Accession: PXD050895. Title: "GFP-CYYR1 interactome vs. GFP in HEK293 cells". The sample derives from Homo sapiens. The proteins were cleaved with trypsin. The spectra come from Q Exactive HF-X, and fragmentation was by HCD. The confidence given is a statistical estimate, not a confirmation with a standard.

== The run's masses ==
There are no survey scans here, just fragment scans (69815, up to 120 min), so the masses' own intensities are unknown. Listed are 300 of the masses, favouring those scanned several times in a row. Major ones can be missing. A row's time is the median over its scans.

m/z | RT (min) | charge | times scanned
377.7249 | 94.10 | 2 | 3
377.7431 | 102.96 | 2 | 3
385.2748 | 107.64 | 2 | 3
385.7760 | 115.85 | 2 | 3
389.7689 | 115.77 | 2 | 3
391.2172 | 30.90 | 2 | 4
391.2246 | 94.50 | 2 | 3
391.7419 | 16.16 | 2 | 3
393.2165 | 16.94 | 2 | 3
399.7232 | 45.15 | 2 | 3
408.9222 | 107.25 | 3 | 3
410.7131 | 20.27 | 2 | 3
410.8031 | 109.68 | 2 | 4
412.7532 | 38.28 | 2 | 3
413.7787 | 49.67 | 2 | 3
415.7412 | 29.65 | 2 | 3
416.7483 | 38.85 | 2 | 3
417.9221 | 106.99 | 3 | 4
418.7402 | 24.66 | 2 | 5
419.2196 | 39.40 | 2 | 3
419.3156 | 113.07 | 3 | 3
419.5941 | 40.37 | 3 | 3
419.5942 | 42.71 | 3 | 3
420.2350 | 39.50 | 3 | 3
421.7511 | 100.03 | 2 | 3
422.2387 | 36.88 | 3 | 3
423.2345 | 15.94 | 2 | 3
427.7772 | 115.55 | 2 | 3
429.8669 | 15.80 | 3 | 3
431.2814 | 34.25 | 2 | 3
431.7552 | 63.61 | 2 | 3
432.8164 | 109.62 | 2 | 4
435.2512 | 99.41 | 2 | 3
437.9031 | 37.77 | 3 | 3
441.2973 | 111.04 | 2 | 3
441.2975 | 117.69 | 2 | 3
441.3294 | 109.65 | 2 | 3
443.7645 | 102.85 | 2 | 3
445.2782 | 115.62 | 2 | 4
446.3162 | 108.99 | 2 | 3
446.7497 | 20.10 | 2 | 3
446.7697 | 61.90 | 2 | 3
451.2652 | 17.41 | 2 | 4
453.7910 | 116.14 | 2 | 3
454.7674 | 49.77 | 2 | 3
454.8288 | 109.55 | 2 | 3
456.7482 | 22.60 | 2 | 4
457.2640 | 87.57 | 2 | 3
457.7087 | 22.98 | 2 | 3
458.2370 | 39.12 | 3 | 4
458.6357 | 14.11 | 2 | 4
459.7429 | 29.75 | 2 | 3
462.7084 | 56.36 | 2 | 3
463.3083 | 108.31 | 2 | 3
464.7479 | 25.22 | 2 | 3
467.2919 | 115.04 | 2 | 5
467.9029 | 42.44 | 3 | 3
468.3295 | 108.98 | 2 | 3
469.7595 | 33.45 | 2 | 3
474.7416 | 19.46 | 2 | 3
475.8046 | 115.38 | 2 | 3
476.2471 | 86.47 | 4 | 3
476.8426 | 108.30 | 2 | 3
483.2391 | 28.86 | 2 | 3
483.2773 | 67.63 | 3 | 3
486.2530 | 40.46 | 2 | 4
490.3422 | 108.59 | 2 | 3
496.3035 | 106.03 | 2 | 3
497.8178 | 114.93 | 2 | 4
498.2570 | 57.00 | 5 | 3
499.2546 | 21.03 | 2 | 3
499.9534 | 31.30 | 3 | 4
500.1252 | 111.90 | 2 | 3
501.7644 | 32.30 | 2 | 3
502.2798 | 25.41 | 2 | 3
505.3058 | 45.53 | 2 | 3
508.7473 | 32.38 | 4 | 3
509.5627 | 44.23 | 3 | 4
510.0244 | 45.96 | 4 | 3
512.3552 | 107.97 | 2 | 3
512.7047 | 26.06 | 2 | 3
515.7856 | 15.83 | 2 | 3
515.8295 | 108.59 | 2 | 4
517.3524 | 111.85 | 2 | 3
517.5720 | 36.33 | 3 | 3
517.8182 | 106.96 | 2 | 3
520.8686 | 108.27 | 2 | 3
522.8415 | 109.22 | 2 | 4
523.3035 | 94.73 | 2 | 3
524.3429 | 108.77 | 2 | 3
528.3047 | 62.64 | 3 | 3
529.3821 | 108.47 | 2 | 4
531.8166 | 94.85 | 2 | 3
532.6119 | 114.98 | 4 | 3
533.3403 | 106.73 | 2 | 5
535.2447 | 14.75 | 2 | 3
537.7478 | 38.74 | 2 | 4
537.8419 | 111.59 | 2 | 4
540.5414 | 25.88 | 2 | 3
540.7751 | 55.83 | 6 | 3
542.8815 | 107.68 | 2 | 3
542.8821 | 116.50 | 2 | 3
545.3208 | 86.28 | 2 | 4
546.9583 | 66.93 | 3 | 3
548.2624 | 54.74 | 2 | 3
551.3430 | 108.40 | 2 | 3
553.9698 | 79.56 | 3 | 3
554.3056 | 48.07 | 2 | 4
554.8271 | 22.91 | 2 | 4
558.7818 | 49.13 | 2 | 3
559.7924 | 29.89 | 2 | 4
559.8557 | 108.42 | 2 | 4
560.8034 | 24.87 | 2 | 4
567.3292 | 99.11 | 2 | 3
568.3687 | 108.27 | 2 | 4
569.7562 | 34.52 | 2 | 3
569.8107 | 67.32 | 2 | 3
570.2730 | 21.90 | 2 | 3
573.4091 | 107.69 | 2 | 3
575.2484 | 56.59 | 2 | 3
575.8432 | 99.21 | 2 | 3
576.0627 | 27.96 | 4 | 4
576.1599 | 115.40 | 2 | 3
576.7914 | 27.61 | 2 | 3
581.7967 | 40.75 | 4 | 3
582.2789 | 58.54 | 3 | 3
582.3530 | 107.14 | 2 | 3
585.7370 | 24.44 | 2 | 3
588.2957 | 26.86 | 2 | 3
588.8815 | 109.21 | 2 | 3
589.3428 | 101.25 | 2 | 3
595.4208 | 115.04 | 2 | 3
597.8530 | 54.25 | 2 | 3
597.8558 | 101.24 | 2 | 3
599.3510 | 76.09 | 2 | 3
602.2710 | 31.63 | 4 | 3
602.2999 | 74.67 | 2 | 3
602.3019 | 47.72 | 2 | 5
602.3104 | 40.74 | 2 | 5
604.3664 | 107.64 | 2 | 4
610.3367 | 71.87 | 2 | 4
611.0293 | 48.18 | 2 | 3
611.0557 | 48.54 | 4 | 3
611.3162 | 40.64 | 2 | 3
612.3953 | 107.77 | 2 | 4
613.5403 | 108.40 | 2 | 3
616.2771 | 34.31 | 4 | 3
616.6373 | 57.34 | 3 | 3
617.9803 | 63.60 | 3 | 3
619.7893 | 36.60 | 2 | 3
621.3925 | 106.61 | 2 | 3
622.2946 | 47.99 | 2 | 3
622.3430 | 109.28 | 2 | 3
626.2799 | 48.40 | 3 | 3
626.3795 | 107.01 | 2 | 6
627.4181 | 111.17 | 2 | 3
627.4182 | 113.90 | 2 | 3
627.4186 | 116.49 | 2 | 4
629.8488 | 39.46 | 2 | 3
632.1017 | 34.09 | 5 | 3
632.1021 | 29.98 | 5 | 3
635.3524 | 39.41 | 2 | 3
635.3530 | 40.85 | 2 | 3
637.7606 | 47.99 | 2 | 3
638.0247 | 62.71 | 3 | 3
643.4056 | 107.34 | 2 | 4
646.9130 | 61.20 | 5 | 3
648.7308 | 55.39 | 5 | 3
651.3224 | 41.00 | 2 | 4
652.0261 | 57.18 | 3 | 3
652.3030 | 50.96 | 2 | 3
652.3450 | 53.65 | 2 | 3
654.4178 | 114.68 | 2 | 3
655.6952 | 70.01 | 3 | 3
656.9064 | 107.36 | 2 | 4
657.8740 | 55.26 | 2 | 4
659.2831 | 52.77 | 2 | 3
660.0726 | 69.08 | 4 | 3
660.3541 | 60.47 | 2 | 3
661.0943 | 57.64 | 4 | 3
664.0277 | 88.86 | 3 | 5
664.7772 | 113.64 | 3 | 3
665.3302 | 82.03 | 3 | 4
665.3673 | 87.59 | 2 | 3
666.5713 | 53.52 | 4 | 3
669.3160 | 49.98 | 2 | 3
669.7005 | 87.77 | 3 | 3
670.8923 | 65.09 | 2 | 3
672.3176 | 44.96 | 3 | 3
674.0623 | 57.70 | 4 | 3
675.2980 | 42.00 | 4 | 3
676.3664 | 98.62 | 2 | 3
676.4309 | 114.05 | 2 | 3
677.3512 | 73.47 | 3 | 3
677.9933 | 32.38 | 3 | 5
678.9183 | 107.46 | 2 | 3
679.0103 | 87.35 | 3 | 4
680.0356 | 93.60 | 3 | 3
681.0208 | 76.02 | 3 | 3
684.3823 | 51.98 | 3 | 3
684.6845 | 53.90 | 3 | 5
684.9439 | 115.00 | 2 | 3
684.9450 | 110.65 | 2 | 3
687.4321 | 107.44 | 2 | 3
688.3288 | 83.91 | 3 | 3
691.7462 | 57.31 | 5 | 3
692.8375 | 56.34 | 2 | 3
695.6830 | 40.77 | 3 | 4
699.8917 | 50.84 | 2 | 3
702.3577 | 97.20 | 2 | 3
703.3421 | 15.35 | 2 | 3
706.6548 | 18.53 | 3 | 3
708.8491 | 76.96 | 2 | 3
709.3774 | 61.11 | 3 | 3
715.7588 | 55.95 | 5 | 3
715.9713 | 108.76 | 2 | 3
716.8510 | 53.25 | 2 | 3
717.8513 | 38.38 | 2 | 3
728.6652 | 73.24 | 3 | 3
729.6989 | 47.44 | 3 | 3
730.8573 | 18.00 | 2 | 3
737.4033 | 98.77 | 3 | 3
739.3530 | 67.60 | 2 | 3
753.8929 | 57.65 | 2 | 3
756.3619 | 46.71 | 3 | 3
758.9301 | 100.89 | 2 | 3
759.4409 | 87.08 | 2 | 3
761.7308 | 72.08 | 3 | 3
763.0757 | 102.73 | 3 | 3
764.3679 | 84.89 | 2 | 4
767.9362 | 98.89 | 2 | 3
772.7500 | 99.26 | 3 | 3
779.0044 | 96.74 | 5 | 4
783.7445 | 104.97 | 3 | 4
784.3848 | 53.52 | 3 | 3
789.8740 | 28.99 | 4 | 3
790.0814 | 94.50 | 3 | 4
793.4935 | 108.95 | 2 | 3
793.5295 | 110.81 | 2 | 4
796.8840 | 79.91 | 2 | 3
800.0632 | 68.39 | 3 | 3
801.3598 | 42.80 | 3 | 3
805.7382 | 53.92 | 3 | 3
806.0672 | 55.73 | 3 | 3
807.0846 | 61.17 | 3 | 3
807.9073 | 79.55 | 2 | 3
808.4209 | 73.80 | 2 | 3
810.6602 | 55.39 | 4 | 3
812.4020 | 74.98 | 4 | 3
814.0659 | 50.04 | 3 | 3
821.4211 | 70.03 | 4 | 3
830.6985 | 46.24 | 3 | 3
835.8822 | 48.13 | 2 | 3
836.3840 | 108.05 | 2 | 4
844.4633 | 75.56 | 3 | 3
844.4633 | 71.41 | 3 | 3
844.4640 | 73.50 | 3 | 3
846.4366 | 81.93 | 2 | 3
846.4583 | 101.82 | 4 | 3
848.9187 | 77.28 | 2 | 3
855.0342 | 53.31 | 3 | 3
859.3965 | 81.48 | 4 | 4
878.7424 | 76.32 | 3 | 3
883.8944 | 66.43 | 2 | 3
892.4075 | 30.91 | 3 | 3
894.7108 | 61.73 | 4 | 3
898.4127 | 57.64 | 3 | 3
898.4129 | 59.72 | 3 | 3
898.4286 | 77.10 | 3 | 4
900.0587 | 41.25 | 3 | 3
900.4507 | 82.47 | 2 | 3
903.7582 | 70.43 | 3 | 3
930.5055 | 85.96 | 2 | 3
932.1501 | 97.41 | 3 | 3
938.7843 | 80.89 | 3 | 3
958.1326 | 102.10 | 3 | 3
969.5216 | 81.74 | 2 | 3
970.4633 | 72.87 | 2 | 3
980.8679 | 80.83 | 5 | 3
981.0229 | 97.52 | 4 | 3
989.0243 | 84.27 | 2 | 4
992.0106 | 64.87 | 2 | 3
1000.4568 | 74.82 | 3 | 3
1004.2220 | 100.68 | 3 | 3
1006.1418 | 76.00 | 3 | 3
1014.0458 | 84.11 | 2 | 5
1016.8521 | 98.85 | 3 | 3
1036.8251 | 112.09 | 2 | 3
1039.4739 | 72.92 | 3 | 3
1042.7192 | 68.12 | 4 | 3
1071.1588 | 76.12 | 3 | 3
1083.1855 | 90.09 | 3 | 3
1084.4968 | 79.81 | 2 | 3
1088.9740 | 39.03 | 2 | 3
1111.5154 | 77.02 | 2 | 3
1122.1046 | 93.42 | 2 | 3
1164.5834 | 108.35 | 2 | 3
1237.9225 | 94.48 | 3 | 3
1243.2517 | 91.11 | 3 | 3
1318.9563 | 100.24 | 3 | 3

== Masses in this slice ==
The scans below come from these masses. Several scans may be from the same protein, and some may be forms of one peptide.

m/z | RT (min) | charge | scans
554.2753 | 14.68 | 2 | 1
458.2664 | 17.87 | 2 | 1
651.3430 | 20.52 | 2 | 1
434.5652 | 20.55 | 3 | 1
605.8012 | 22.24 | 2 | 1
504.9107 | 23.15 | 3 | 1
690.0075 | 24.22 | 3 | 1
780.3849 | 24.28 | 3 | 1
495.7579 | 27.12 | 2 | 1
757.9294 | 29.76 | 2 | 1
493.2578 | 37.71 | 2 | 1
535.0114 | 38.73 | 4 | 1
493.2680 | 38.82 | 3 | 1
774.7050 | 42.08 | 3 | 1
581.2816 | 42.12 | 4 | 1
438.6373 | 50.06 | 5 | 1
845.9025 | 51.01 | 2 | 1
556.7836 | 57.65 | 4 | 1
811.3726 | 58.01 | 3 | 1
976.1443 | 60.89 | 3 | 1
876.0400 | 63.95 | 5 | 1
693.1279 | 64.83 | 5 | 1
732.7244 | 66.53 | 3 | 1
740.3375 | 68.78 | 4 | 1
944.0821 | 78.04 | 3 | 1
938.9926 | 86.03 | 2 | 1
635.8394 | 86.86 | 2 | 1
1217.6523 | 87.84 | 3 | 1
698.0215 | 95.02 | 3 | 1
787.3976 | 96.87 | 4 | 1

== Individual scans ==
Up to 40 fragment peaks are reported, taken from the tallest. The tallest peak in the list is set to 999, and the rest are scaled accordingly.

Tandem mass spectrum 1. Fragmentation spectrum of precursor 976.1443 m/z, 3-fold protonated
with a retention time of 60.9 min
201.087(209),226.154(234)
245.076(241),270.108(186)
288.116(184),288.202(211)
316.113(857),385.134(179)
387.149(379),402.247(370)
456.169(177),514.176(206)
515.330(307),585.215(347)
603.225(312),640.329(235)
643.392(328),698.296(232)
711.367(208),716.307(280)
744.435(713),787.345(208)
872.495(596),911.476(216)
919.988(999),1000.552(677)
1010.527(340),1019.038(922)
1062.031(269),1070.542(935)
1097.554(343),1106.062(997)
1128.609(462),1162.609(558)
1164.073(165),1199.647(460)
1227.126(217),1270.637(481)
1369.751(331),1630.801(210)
Assignment: ADEASELACPTPKEDGLAQQQTQLNLR - 0.99
Fragment annotation: {"internal-EA": 201.087, "internal-PK": 226.154, "internal-DE": 245.076, "a3": 288.116, "y2": 288.202, "b3": 316.113, "b4": 387.149, "y3": 402.247, "b5-H2O": 456.169, "y4": 515.330, "b6-H2O": 585.215, "b6": 603.225, "internal-PKEDGL": 640.329, "y5": 643.392, "b7-H2O": 698.296, "b7": 716.307, "y6": 744.435, "b8": 787.345, "y7": 872.495, "y16-NH3++": 911.476, "y16++": 919.988, "y8": 1000.552, "y18-NH3++": 1010.527, "y18++": 1019.038, "y19-NH3++": 1062.031, "y19++": 1070.542, "y20-NH3++": 1097.554, "y20++": 1106.062, "y9": 1128.609, "y21++": 1162.609, "y10": 1199.647, "y22++": 1227.126, "y23++": 1270.637, "y12": 1369.751}

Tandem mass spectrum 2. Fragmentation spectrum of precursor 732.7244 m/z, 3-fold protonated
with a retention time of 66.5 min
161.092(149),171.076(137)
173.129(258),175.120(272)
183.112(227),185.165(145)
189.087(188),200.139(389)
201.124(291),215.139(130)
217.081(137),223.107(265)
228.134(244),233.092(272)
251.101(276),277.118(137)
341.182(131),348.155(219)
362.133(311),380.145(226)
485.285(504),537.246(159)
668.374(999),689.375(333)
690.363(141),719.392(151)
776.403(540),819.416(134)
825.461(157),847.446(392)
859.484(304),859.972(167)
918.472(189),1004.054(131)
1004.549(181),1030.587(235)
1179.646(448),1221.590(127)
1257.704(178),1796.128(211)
Assignment: YSEVFEAINITNNEKVVVK - 0.90
Fragment annotation: {"y3++": 173.129, "a2": 223.107, "b2-H2O": 233.092, "b2": 251.101, "internal-FEA": 348.155, "b3-H2O": 362.133, "b3": 380.145, "y15++": 859.484, "y9": 1030.587, "y11": 1257.704}

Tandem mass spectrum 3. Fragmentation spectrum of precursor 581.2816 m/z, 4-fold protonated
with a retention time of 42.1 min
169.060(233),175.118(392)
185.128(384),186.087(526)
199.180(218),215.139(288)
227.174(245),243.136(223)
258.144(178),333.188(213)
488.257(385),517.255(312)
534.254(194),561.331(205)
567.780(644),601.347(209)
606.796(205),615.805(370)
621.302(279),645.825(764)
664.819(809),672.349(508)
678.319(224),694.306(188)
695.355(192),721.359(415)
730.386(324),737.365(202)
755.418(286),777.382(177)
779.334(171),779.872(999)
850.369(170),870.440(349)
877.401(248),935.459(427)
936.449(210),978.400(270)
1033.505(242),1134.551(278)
Assignment: KFEEMNAELEENKELAQNR - 0.99
Fragment annotation: {"y1": 175.118, "y4": 488.257, "b4": 534.254, "y5": 601.347, "y10-H2O++": 606.796, "y10++": 615.805, "y11++": 672.349, "y6": 730.386, "b6": 779.334, "b7": 850.369}

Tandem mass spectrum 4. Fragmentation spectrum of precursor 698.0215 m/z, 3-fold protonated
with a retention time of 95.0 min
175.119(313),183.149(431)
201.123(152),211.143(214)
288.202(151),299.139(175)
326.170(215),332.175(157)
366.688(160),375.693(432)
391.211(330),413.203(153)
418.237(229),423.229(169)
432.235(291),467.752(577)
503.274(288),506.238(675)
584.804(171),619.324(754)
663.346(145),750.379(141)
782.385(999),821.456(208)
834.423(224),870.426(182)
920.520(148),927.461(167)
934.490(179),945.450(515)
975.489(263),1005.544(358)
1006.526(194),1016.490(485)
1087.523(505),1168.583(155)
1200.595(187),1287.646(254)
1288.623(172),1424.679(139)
Assignment: AAPLDSIHSLAAYYIDCIR - 0.99
Fragment annotation: {"y1": 175.119, "internal-PL-CO": 183.149, "internal-SI": 201.123, "internal-PL": 211.143, "y2": 288.202, "internal-PLD": 326.170, "y3": 391.211, "internal-PLDS": 413.203, "b10++": 503.274, "y4": 506.238, "y5": 619.324, "internal-PLDSIH": 663.346, "y6": 782.385, "y15++": 870.426, "y7": 945.450, "y17++": 975.489, "b10": 1005.544, "y8": 1016.490, "y9": 1087.523, "y10": 1200.595, "y11": 1287.646, "y12": 1424.679}

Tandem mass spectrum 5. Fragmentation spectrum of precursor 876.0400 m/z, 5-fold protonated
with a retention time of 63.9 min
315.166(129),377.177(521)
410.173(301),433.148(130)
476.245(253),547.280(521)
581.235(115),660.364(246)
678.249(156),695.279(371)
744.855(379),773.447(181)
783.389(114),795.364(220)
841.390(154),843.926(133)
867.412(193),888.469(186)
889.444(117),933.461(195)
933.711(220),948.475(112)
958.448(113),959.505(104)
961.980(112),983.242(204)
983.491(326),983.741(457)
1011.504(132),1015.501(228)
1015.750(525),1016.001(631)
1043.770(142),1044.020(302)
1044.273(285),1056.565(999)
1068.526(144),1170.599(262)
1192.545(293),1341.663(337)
Assignment: not identified
Several fragments fit a peptide of similar m/z: YVM[Oxidation]GNNPADLLAVDSR/2 at m/z 875.92, with y3 377.177, b3 410.173, y4 476.245, y5 547.280, b5 581.235, y6 660.364, b6 695.279, y7 773.447, y10 1056.565

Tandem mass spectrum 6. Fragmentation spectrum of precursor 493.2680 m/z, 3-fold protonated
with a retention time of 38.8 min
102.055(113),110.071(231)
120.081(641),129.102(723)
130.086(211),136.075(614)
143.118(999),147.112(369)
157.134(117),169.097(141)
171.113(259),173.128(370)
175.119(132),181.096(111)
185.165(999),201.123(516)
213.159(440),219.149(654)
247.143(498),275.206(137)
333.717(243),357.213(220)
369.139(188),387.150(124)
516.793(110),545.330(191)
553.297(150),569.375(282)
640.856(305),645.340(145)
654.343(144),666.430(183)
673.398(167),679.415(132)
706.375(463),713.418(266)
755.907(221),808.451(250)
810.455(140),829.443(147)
Assignment: AVEEQIEYLQKK - 0.90
Fragment annotation: {"imm E": 102.055, "y1-H2O": 129.102, "y1-NH3": 130.086, "imm Y": 136.075, "a2": 143.118, "y1": 147.112, "b2": 171.113, "y2": 275.206, "internal-EEQ-H2O": 369.139, "internal-EEQ": 387.150, "y8-NH3++": 516.793, "y10-H2O++": 645.340, "y10++": 654.343, "y5": 679.415, "y6": 808.451}

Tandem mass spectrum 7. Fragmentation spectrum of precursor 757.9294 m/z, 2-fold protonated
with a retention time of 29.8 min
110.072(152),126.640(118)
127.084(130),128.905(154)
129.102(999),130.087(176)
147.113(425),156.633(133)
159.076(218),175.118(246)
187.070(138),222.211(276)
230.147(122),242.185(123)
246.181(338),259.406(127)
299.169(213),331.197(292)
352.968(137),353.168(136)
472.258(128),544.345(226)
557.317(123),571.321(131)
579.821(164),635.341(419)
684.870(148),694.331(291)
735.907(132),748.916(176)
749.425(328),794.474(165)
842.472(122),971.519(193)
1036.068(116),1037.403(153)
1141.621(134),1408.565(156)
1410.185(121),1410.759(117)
Assignment: TVRDKELEGLQVK - 0.99
Fragment annotation: {"y1-H2O": 129.102, "y1-NH3": 130.087, "y1": 147.113, "y2": 246.181, "internal-GLQ": 299.169, "y5": 544.345, "y10++": 579.821, "b11++": 635.341, "b7": 842.472, "b8": 971.519, "b10": 1141.621}

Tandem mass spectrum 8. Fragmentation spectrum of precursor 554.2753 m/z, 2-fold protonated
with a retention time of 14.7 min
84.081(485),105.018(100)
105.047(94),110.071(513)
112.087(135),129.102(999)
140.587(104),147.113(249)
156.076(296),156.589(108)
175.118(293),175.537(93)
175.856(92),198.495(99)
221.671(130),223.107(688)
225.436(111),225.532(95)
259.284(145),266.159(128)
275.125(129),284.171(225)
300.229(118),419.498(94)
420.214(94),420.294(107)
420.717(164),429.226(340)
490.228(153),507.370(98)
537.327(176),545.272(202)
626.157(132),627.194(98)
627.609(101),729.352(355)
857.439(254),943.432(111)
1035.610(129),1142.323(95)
Assignment: SYKDDSKHK - 0.99
Fragment annotation: {"imm K-NH3": 84.081, "imm H": 110.071, "y1-H2O": 129.102, "y1": 147.113, "a2": 223.107, "y2-H2O": 266.159, "y2": 284.171, "y7-NH3++": 420.717, "y7++": 429.226, "prec-H2O++": 545.272, "y6": 729.352, "y7": 857.439, "b8-H2O": 943.432}

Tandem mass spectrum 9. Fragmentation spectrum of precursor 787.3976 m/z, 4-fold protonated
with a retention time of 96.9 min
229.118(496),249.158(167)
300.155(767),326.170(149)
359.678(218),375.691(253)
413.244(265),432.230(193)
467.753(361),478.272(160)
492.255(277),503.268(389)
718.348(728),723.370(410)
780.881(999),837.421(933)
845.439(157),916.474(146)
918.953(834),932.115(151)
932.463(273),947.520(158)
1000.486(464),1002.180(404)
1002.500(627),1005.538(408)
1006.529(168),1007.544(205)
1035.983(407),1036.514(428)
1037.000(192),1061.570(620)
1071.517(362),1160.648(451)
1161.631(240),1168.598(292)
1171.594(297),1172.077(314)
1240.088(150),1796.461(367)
Assignment: AAPLDSIHSLAAYYIDCIRQVQPEGPYR - 0.90
Fragment annotation: {"internal-LD": 229.118, "internal-PLD": 326.170, "y6++": 359.678, "y4": 492.255, "b10++": 503.268, "y6": 718.348, "y12++": 723.370, "y13++": 780.881, "y14++": 837.421, "y15++": 918.953, "y24+++": 932.115, "y16++": 1000.486, "y26+++": 1002.180, "b10": 1005.538, "y18++": 1071.517, "y20++": 1171.594}

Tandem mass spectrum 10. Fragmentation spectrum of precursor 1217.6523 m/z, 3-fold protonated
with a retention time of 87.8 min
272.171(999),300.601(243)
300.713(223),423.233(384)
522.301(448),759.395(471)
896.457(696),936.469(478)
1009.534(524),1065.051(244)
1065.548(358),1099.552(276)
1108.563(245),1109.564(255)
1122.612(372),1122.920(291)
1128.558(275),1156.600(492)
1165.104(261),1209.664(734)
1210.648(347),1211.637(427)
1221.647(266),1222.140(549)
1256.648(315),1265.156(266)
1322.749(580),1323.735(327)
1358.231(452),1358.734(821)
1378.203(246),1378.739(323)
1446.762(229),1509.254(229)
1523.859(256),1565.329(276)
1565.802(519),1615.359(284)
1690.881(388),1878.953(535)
Assignment: VSVHVIEGDHRTLLEGSGLESIISIIHSSLAEPR - 0.90
Fragment annotation: {"y2": 272.171, "b4": 423.233, "b5": 522.301, "y7": 759.395, "y8": 896.457, "b9": 936.469, "y9": 1009.534, "b20++": 1065.051, "b20++ iso1": 1065.548, "b21-H2O++": 1099.552, "b21++": 1108.563, "y10": 1122.612, "b22-NH3++": 1156.600, "b22++": 1165.104, "y11": 1209.664, "prec-H2O+++": 1211.637, "b23++": 1221.647, "b23++ iso1": 1222.140, "b24-NH3++": 1256.648, "b24++": 1265.156, "y12": 1322.749, "y25++": 1358.231, "y25++ iso1": 1358.734, "b27++": 1446.762, "y29++": 1565.329}

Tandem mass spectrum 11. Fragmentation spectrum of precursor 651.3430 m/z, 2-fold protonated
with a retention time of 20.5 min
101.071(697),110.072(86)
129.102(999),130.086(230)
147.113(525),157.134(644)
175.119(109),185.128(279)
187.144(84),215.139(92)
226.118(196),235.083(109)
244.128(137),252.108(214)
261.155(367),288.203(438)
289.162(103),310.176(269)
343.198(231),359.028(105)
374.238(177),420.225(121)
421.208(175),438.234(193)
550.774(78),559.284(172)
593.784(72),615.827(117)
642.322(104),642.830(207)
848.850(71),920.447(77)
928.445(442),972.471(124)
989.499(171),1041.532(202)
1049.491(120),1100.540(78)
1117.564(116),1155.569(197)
Assignment: ALQTERNDLNK - 0.99
Fragment annotation: {"imm Q": 101.071, "y1-H2O": 129.102, "y1-NH3": 130.086, "y1": 147.113, "a2": 157.134, "b2": 185.128, "y2-NH3": 244.128, "y2": 261.155, "internal-LQT": 343.198, "y3": 374.238, "y9-NH3++": 550.774, "y9++": 559.284, "y10++": 615.827, "prec-NH3++": 642.830, "b8": 928.445, "y8-NH3": 972.471, "y8": 989.499, "b9": 1041.532, "y9-NH3": 1100.540, "y9": 1117.564, "b10": 1155.569}

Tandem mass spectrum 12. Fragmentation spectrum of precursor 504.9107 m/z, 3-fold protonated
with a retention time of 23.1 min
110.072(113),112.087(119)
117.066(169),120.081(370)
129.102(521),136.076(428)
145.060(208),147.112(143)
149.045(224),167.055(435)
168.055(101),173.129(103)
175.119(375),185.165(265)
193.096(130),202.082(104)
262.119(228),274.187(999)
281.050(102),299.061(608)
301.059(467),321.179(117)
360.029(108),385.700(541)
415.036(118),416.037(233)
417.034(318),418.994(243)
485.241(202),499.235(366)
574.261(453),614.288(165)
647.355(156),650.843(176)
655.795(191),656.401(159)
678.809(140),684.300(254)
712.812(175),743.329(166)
Assignment: REQAEEERYFR - 0.99
Fragment annotation: {"imm R-NH3": 112.087, "imm F": 120.081, "imm Y": 136.076, "y1": 175.119, "y4++": 321.179, "y5++": 385.700, "b4": 485.241, "prec-NH3+++": 499.235, "b5": 614.288, "y10++": 678.809, "b6": 743.329}

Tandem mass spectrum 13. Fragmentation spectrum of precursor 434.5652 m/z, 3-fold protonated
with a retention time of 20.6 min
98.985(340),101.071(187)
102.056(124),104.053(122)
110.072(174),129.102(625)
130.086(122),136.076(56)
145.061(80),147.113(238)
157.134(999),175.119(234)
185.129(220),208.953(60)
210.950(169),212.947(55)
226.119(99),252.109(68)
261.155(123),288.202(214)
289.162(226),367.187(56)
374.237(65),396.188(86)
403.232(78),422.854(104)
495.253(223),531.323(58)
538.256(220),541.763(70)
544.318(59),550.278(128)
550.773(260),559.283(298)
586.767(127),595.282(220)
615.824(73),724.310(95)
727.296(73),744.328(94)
The same neutral mass as scan 11, in a different charge state and at about the same time. Shared peaks include that scan's b2, y1, y2, y3, y9++ and y10++.
Assignment: ALQTERNDLNK - 0.99
Fragment annotation: {"imm Q": 101.071, "imm E": 102.056, "y1-H2O": 129.102, "y1-NH3": 130.086, "y1": 147.113, "a2": 157.134, "b2": 185.129, "y2": 261.155, "y3": 374.237, "y8++": 495.253, "y9-H2O++": 550.278, "y9-NH3++": 550.773, "y9++": 559.283, "y10++": 615.824}

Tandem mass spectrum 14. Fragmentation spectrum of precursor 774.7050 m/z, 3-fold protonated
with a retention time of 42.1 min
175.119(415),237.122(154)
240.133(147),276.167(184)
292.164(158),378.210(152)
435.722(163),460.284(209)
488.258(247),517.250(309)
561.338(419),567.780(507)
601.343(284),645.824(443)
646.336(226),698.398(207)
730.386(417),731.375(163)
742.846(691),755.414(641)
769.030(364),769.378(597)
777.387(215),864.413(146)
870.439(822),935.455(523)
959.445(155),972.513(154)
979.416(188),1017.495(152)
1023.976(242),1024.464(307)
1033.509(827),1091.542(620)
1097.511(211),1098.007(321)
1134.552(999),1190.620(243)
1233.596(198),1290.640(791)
The same neutral mass as scan 3, in a different charge state and at about the same time. The peaks in common include scan 3's y1, y4, y5 and y6.
Assignment: KFEEMNAELEENKELAQNR - 0.99
Fragment annotation: {"y1": 175.119, "b2": 276.167, "y4": 488.258, "y5": 601.343, "y6": 730.386, "prec-NH3+++": 769.030, "y16++": 959.445, "y8": 972.513, "b8": 979.416, "b17++": 1017.495, "y17++": 1023.976, "y18++": 1097.511, "y18++ iso1": 1098.007}

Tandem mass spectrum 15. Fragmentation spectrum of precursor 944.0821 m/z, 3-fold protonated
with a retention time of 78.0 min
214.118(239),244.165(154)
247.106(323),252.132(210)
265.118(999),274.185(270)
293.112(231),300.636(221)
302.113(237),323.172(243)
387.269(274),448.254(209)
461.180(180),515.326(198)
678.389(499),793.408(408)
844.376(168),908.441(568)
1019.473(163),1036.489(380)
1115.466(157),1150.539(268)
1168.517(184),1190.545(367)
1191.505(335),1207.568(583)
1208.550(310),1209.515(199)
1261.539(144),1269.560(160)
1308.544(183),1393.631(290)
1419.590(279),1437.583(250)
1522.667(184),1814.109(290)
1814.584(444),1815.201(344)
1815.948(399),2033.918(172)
Assignment: EYWDYESHVVEWGNQDDYQLVR - 0.99
Fragment annotation: {"a2": 265.118, "y2": 274.185, "b2": 293.112, "internal-WD": 302.113, "y3": 387.269, "b3-H2O": 461.180, "y4": 515.326, "y5": 678.389, "y6": 793.408, "y7": 908.441, "y8-NH3": 1019.473, "y8": 1036.489, "y9": 1150.539, "y10-NH3": 1190.545, "y10": 1207.568, "y20++": 1269.560, "b10": 1308.544, "y11": 1393.631, "b11": 1437.583, "y12": 1522.667}

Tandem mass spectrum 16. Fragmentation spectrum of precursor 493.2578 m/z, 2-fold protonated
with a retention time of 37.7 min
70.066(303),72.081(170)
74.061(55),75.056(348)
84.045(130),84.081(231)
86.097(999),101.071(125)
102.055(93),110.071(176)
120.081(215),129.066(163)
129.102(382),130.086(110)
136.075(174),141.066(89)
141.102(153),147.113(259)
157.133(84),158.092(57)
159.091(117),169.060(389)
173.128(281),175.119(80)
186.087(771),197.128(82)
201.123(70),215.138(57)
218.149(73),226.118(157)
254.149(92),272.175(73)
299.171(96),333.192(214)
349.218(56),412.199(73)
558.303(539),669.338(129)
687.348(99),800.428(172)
Assignment: GQLEPQWK - 0.99
Fragment annotation: {"imm P": 70.066, "imm E-H2O": 84.045, "imm K-NH3": 84.081, "imm L/I": 86.097, "imm Q": 101.071, "imm E": 102.055, "y1-H2O": 129.102, "y1-NH3": 130.086, "y1": 147.113, "a2": 158.092, "imm W": 159.091, "b2-NH3": 169.060, "b2": 186.087, "internal-PQ": 226.118, "b3": 299.171, "y2": 333.192, "internal-PQW": 412.199, "y4": 558.303, "y5-H2O": 669.338, "y5": 687.348, "y6": 800.428}

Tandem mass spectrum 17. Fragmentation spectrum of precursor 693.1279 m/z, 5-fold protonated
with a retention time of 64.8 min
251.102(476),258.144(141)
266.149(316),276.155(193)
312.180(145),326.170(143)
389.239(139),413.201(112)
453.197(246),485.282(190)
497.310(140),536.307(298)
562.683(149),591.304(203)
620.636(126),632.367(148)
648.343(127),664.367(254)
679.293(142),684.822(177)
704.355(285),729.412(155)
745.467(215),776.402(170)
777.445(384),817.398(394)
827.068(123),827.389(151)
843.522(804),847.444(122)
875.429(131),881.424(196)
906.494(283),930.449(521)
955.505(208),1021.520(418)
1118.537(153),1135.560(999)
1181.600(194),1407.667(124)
Assignment: TGGAYGEDLGADYNLSQVCDGKVSVHVIEGDHR - 0.60
Fragment annotation: {"y2": 312.180, "y15-NH3++": 817.398, "y16++": 875.429, "y17-H2O++": 930.449}

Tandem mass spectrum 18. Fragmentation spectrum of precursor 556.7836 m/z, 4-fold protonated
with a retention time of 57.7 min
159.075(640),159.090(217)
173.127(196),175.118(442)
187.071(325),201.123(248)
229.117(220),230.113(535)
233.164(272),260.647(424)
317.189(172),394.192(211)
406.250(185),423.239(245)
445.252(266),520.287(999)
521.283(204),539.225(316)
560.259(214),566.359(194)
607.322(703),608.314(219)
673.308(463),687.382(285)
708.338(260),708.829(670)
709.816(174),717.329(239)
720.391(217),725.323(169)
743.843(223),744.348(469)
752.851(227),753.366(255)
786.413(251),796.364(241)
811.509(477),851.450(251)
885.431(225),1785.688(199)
Assignment: QDSGHLDLRNPEAALSPTFR - 0.90
Fragment annotation: {"internal-LS-CO": 173.127, "y1": 175.118, "internal-LS": 201.123, "internal-LD": 229.117, "y4++": 260.647, "y3": 423.239, "y4": 520.287, "b10-NH3++": 560.259, "y5": 607.322, "b12-NH3++": 673.308, "b13-H2O++": 708.338, "b13-NH3++": 708.829, "b13++": 717.329, "y6": 720.391, "b14-H2O++": 743.843, "b14-NH3++": 744.348, "b14++": 752.851}

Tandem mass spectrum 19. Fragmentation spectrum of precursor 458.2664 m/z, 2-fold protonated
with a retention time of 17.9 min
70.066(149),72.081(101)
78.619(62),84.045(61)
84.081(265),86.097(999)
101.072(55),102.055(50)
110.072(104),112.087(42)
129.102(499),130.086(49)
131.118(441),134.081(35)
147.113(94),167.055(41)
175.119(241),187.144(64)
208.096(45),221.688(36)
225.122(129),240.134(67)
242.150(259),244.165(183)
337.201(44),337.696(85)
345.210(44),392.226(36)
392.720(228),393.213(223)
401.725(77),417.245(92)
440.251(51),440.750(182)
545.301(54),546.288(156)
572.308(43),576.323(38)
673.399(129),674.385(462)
Assignment: LQKEIER - 0.90
Fragment annotation: {"imm E-H2O": 84.045, "imm K-NH3": 84.081, "imm L/I": 86.097, "imm Q": 101.072, "imm E": 102.055, "imm R-NH3": 112.087, "y1": 175.119, "b2-NH3": 225.122, "b2": 242.150, "y5++": 337.696, "y6-H2O++": 392.720, "y6-NH3++": 393.213, "y6++": 401.725, "y3": 417.245, "y4": 546.288, "y5": 674.385}

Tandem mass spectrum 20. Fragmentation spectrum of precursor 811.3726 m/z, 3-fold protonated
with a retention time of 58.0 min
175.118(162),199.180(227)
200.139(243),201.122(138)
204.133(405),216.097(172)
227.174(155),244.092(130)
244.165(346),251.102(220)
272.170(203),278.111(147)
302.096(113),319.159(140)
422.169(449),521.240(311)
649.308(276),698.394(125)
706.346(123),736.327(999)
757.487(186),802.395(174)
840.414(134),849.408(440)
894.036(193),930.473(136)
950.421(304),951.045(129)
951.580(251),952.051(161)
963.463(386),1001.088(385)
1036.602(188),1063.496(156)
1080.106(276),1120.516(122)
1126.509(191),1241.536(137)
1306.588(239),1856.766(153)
Assignment: AKTGGAYGEDLGADYNLSQVCDGK - 0.99
Fragment annotation: {"b2": 200.139, "internal-LS": 201.122, "y2": 204.133, "internal-SQ": 216.097, "internal-GAD": 244.092, "internal-YN": 278.111, "internal-GED": 302.096, "y3": 319.159, "y4": 422.169, "y5": 521.240, "y6": 649.308, "b8": 706.346, "y7": 736.327, "y8": 849.408, "b10": 950.421, "y9": 963.463, "b11": 1063.496, "b12": 1120.516, "y10": 1126.509, "y11": 1241.536, "b14": 1306.588}

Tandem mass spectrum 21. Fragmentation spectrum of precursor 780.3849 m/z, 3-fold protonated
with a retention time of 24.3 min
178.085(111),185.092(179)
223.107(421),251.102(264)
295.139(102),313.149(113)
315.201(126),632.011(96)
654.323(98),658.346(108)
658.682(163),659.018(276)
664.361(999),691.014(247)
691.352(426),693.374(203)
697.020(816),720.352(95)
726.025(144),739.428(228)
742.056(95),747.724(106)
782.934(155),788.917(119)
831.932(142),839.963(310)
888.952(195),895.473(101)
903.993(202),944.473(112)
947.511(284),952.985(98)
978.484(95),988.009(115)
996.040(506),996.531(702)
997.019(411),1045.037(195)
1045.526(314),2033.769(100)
Assignment: YSPSQNSPIHHIPSRRS[Phospho]PAK - 0.75 / YSPSQNSPIHHIPS[Phospho]RRSPAK - 0.10
These differ only in where the modification sits.
Fragment annotation for the leading candidate: {"a2": 223.107, "b2": 251.102, "internal-PSQ-H2O": 295.139, "internal-PSQ": 313.149, "y3": 315.201, "y18+++": 697.020, "y19+++": 726.025, "y13-H3PO4++": 739.428, "prec-H3PO4+++": 747.724, "y14-H3PO4++": 782.934, "y14++": 831.932, "y15-H3PO4++": 839.963, "y15++": 888.952, "y16-H3PO4++": 903.993, "y16-NH3++": 944.473, "y17-H3PO4++": 947.511, "y16++": 952.985, "y8": 978.484, "y18-H3PO4++": 996.040, "y18++": 1045.037}

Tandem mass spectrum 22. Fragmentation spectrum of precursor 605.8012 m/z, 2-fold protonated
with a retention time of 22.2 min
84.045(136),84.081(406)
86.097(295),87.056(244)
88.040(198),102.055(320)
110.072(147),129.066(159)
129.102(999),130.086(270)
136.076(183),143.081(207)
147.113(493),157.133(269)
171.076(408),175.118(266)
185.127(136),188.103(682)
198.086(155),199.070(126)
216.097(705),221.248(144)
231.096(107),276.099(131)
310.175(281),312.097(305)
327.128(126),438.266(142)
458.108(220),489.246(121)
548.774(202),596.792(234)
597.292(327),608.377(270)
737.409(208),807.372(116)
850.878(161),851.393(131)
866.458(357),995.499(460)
Assignment: NTEEEGLKYK - 0.99
Fragment annotation: {"imm E-H2O": 84.045, "imm K-NH3": 84.081, "imm L/I": 86.097, "a1": 87.056, "imm E": 102.055, "y1-H2O": 129.102, "y1-NH3": 130.086, "imm Y": 136.076, "y1": 147.113, "a2": 188.103, "b2-H2O": 198.086, "b2-NH3": 199.070, "b2": 216.097, "internal-TE": 231.096, "y2": 310.175, "b3-H2O": 327.128, "y3": 438.266, "y8-H2O++": 489.246, "y9++": 548.774, "prec-H2O++": 596.792, "prec-NH3++": 597.292, "y5": 608.377, "y6": 737.409, "y7": 866.458, "y8": 995.499}

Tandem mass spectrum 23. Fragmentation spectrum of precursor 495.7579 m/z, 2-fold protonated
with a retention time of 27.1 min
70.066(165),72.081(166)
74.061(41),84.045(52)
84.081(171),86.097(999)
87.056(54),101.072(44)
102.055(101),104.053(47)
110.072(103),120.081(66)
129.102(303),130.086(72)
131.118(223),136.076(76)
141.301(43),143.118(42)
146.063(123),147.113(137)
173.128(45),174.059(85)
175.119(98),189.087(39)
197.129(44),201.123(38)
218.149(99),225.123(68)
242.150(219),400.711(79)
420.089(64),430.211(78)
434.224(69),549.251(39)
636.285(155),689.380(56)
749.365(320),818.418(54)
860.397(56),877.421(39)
Assignment: IQLSDSEAK - 0.99
Fragment annotation: {"imm E-H2O": 84.045, "imm K-NH3": 84.081, "imm L/I": 86.097, "imm Q": 101.072, "imm E": 102.055, "y1-H2O": 129.102, "y1-NH3": 130.086, "y1": 147.113, "y2-NH3": 201.123, "y2": 218.149, "b2-NH3": 225.123, "b2": 242.150, "y8-H2O++": 430.211, "y4": 434.224, "y5": 549.251, "y6": 636.285, "y7": 749.365, "y8-NH3": 860.397, "y8": 877.421}

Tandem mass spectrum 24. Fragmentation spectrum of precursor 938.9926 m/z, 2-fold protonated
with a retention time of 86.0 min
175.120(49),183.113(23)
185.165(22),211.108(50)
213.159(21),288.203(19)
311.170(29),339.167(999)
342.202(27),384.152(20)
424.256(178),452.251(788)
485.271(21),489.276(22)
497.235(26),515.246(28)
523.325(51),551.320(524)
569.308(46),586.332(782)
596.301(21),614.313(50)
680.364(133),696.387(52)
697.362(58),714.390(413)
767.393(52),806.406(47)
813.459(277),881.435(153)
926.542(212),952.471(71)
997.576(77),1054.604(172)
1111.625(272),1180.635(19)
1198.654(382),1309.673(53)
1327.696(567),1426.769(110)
Assignment: [Gln->pyro-Glu]-QVQLEKTELKM[Oxidation]DFLR - 0.95
Fragment annotation: {"y1": 175.120, "a2": 183.113, "b2": 211.108, "y2": 288.203, "a3": 311.170, "b3": 339.167, "a4": 424.256, "b4": 452.251, "b11-H2O": 1309.673, "b11": 1327.696}

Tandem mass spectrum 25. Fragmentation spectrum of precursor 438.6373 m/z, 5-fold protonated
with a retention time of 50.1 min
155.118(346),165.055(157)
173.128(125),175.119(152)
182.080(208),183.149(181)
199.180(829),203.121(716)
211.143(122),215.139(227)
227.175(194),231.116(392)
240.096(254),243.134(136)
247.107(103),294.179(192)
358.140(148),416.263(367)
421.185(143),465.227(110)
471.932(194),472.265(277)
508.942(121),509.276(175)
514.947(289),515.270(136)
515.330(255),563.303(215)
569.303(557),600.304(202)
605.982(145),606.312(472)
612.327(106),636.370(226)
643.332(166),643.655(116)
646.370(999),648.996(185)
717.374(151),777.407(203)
Assignment: LIEQYELREEHIDKVFK - 0.90
Fragment annotation: {"a2": 199.180, "b2": 227.175, "y2": 294.179, "y11+++": 471.932, "y11+++ iso1": 472.265, "y12+++": 514.947, "y13+++": 569.303, "y5": 636.370, "b12++": 777.407}

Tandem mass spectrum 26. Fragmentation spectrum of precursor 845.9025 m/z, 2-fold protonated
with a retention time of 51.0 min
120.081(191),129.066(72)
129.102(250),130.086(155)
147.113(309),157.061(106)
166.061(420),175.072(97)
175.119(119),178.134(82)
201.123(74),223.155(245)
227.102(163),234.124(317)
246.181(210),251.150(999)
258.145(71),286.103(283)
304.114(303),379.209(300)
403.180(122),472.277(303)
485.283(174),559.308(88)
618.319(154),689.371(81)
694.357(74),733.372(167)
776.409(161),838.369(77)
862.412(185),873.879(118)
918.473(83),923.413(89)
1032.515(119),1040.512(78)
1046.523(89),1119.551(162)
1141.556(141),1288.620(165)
Assignment: SSEVFTTFKQEMEK - 0.90
Fragment annotation: {"imm F": 120.081, "y1-H2O": 129.102, "y1-NH3": 130.086, "y1": 147.113, "b2-H2O": 157.061, "b2": 175.072, "y2-H2O": 258.145, "b3-H2O": 286.103, "b3": 304.114, "b4": 403.180, "y11++": 694.357, "y8": 1040.512, "y9": 1141.556, "y10": 1288.620}

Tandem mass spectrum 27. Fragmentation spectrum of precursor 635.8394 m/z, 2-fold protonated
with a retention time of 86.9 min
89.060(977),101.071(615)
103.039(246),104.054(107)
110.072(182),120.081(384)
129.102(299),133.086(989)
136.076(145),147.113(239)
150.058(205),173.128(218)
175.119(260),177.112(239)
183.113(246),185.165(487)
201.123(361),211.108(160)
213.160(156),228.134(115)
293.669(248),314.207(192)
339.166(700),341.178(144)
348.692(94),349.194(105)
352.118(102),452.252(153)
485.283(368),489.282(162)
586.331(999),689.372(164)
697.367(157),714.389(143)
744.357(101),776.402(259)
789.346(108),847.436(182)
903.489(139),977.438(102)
Assignment: SLLVNPEGPTLM - 0.70
Fragment annotation: {"imm M": 104.054, "y1": 150.058, "a2": 173.128, "b2-H2O": 183.113, "b2": 201.123, "b3": 314.207, "y7": 744.357}

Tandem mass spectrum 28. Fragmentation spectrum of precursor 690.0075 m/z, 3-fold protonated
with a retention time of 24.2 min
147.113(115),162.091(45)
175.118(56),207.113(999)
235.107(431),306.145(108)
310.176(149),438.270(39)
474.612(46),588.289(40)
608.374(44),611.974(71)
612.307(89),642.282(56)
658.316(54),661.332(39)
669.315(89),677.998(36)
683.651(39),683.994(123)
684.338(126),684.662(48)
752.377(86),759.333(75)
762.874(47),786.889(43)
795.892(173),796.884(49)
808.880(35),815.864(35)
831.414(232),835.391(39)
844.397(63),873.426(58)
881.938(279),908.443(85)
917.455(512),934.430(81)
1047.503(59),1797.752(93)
Relative to scan 22, the neutral mass is about 857.41 Da heavier. The peaks in common include that scan's y1, y2, y3 and y5.
Assignment: SFATASHRNTEEEGLKYK - 0.99
Fragment annotation: {"y1": 147.113, "a2": 207.113, "b2": 235.107, "b3": 306.145, "y2": 310.176, "y3": 438.270, "y5": 608.374, "y16+++": 611.974, "y16+++ iso1": 612.307, "y12++": 752.377, "b14++": 759.333, "y13-H2O++": 786.889, "y13++": 795.892, "y14++": 831.414, "y15-NH3++": 873.426, "y15++": 881.938, "y16-H2O++": 908.443, "y16++": 917.455}

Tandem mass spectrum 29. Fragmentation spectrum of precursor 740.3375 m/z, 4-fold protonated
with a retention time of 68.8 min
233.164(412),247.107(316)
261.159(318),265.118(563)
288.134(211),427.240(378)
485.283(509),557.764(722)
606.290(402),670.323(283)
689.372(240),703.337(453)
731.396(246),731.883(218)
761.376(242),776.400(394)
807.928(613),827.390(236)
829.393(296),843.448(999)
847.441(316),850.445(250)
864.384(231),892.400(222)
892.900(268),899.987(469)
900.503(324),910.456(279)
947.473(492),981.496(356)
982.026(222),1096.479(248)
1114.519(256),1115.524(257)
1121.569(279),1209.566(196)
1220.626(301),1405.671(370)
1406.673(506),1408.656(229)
Assignment: EYWDYESHVVEWGNQDDYQLVRK - 0.60
Fragment annotation: {"a2": 265.118, "y12++": 761.376, "y20+++": 827.390}

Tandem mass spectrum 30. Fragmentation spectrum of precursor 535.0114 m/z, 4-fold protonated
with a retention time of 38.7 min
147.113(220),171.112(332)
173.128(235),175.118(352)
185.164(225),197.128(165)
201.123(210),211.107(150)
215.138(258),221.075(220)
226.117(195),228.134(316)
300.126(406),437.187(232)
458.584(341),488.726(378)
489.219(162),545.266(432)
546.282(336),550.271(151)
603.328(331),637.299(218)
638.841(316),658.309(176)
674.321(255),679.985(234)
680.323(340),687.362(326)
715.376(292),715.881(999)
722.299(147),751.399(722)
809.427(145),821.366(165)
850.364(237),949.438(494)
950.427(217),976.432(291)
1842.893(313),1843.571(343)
Assignment: VQERYDSAVLGTMHLHHGS - 0.90
Fragment annotation: {"b2-NH3": 211.107, "b2": 228.134, "y3": 300.126, "y4": 437.187, "y9++": 488.726, "y10++": 545.266, "y5": 550.271, "y17+++": 637.299, "y18+++": 679.985, "y18+++ iso1": 680.323, "b8": 949.438, "y9": 976.432}

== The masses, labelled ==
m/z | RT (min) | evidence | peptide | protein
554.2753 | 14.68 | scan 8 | SYKDDSKHK | BCLAF1
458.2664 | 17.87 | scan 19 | LQKEIER | ATP5IF1 (or a close relative)
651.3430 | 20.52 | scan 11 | ALQTERNDLNK | TXLNA
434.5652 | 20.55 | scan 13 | ALQTERNDLNK | TXLNA
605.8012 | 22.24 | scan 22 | NTEEEGLKYK | BCLAF1
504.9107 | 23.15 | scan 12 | REQAEEERYFR | ATP5IF1
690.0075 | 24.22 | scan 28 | SFATASHRNTEEEGLKYK | BCLAF1
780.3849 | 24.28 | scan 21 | YSPSQNSPIHHIPSRRS[Phospho]PAK (site uncertain) | BCLAF1
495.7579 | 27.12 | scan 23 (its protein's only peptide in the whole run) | IQLSDSEAK | FAN1 (rests on one peptide)
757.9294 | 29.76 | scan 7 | TVRDKELEGLQVK | TXLNA
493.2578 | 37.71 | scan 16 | GQLEPQWK | HDAC10
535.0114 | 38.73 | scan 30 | VQERYDSAVLGTMHLHHGS | ANKRD10
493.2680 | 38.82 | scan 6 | AVEEQIEYLQKK | RNF20
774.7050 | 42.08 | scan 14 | KFEEMNAELEENKELAQNR | RNF20
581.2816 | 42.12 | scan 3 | KFEEMNAELEENKELAQNR | RNF20
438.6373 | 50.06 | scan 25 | LIEQYELREEHIDKVFK | TXLNA
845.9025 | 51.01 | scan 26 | SSEVFTTFKQEMEK | TXLNA
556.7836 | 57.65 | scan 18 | QDSGHLDLRNPEAALSPTFR | METTL3
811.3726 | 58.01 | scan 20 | AKTGGAYGEDLGADYNLSQVCDGK | FASN
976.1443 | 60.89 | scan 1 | ADEASELACPTPKEDGLAQQQTQLNLR | FASN
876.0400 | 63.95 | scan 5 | not assigned | -
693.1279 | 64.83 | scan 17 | TGGAYGEDLGADYNLSQVCDGKVSVHVIEGDHR (uncertain) | FASN, if the peptide is right
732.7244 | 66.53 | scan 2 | YSEVFEAINITNNEKVVVK | CSNK2A1 (or a close relative)
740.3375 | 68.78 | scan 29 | EYWDYESHVVEWGNQDDYQLVRK (uncertain) | CSNK2A1 (or a close relative), if the peptide is right
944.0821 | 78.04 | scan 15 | EYWDYESHVVEWGNQDDYQLVR | CSNK2A1 (or a close relative)
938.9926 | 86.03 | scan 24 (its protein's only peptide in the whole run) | [Gln->pyro-Glu]-QVQLEKTELKM[Oxidation]DFLR | DACH1 (rests on one peptide)
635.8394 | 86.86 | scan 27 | SLLVNPEGPTLM (uncertain) | FASN, if the peptide is right
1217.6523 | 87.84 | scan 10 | VSVHVIEGDHRTLLEGSGLESIISIIHSSLAEPR | FASN
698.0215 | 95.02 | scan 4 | AAPLDSIHSLAAYYIDCIR | FASN
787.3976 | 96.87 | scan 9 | AAPLDSIHSLAAYYIDCIRQVQPEGPYR | FASN

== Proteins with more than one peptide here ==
- Scans 1, 4, 9, 10 and 20: 5 peptides of Fatty acid synthase (FASN, P49327). These scans cover residues 2194-2220, 2276-2303 and 2448-2505 of its 2511 residues. Scans 17 and 27 may belong here too.
- Scans 2 and 15: 2 peptides of Casein kinase II subunit alpha (CSNK2A1, P68400). These scans cover residues 22-43 and 50-68 of its 391 residues. Each could also come from a close relative. Scan 29 may belong here too.
- Scans 3, 6 and 14: 2 peptides of E3 ubiquitin-protein ligase BRE1A (RNF20, Q5VTR2). These scans cover residues 324-342 and 706-717 of its 975 residues.
- Scans 7, 11, 13, 25 and 26: 4 peptides of Alpha-taxilin (TXLNA, P40222). These scans cover residues 312-328, 404-417, 451-463 and 473-483 of its 546 residues.
- Scans 8, 21, 22 and 28: 4 peptides of Bcl-2-associated transcription factor 1 (BCLAF1, Q9NYF8). These scans cover residues 284-303, 422-439 and 735-743 of its 920 residues.
- Scans 12 and 19: 2 peptides of ATPase inhibitor, mitochondrial (ATP5IF1, Q9UII2). These scans cover residues 50-60 and 88-94 of its 106 residues. 1 of the peptides could also come from a close relative.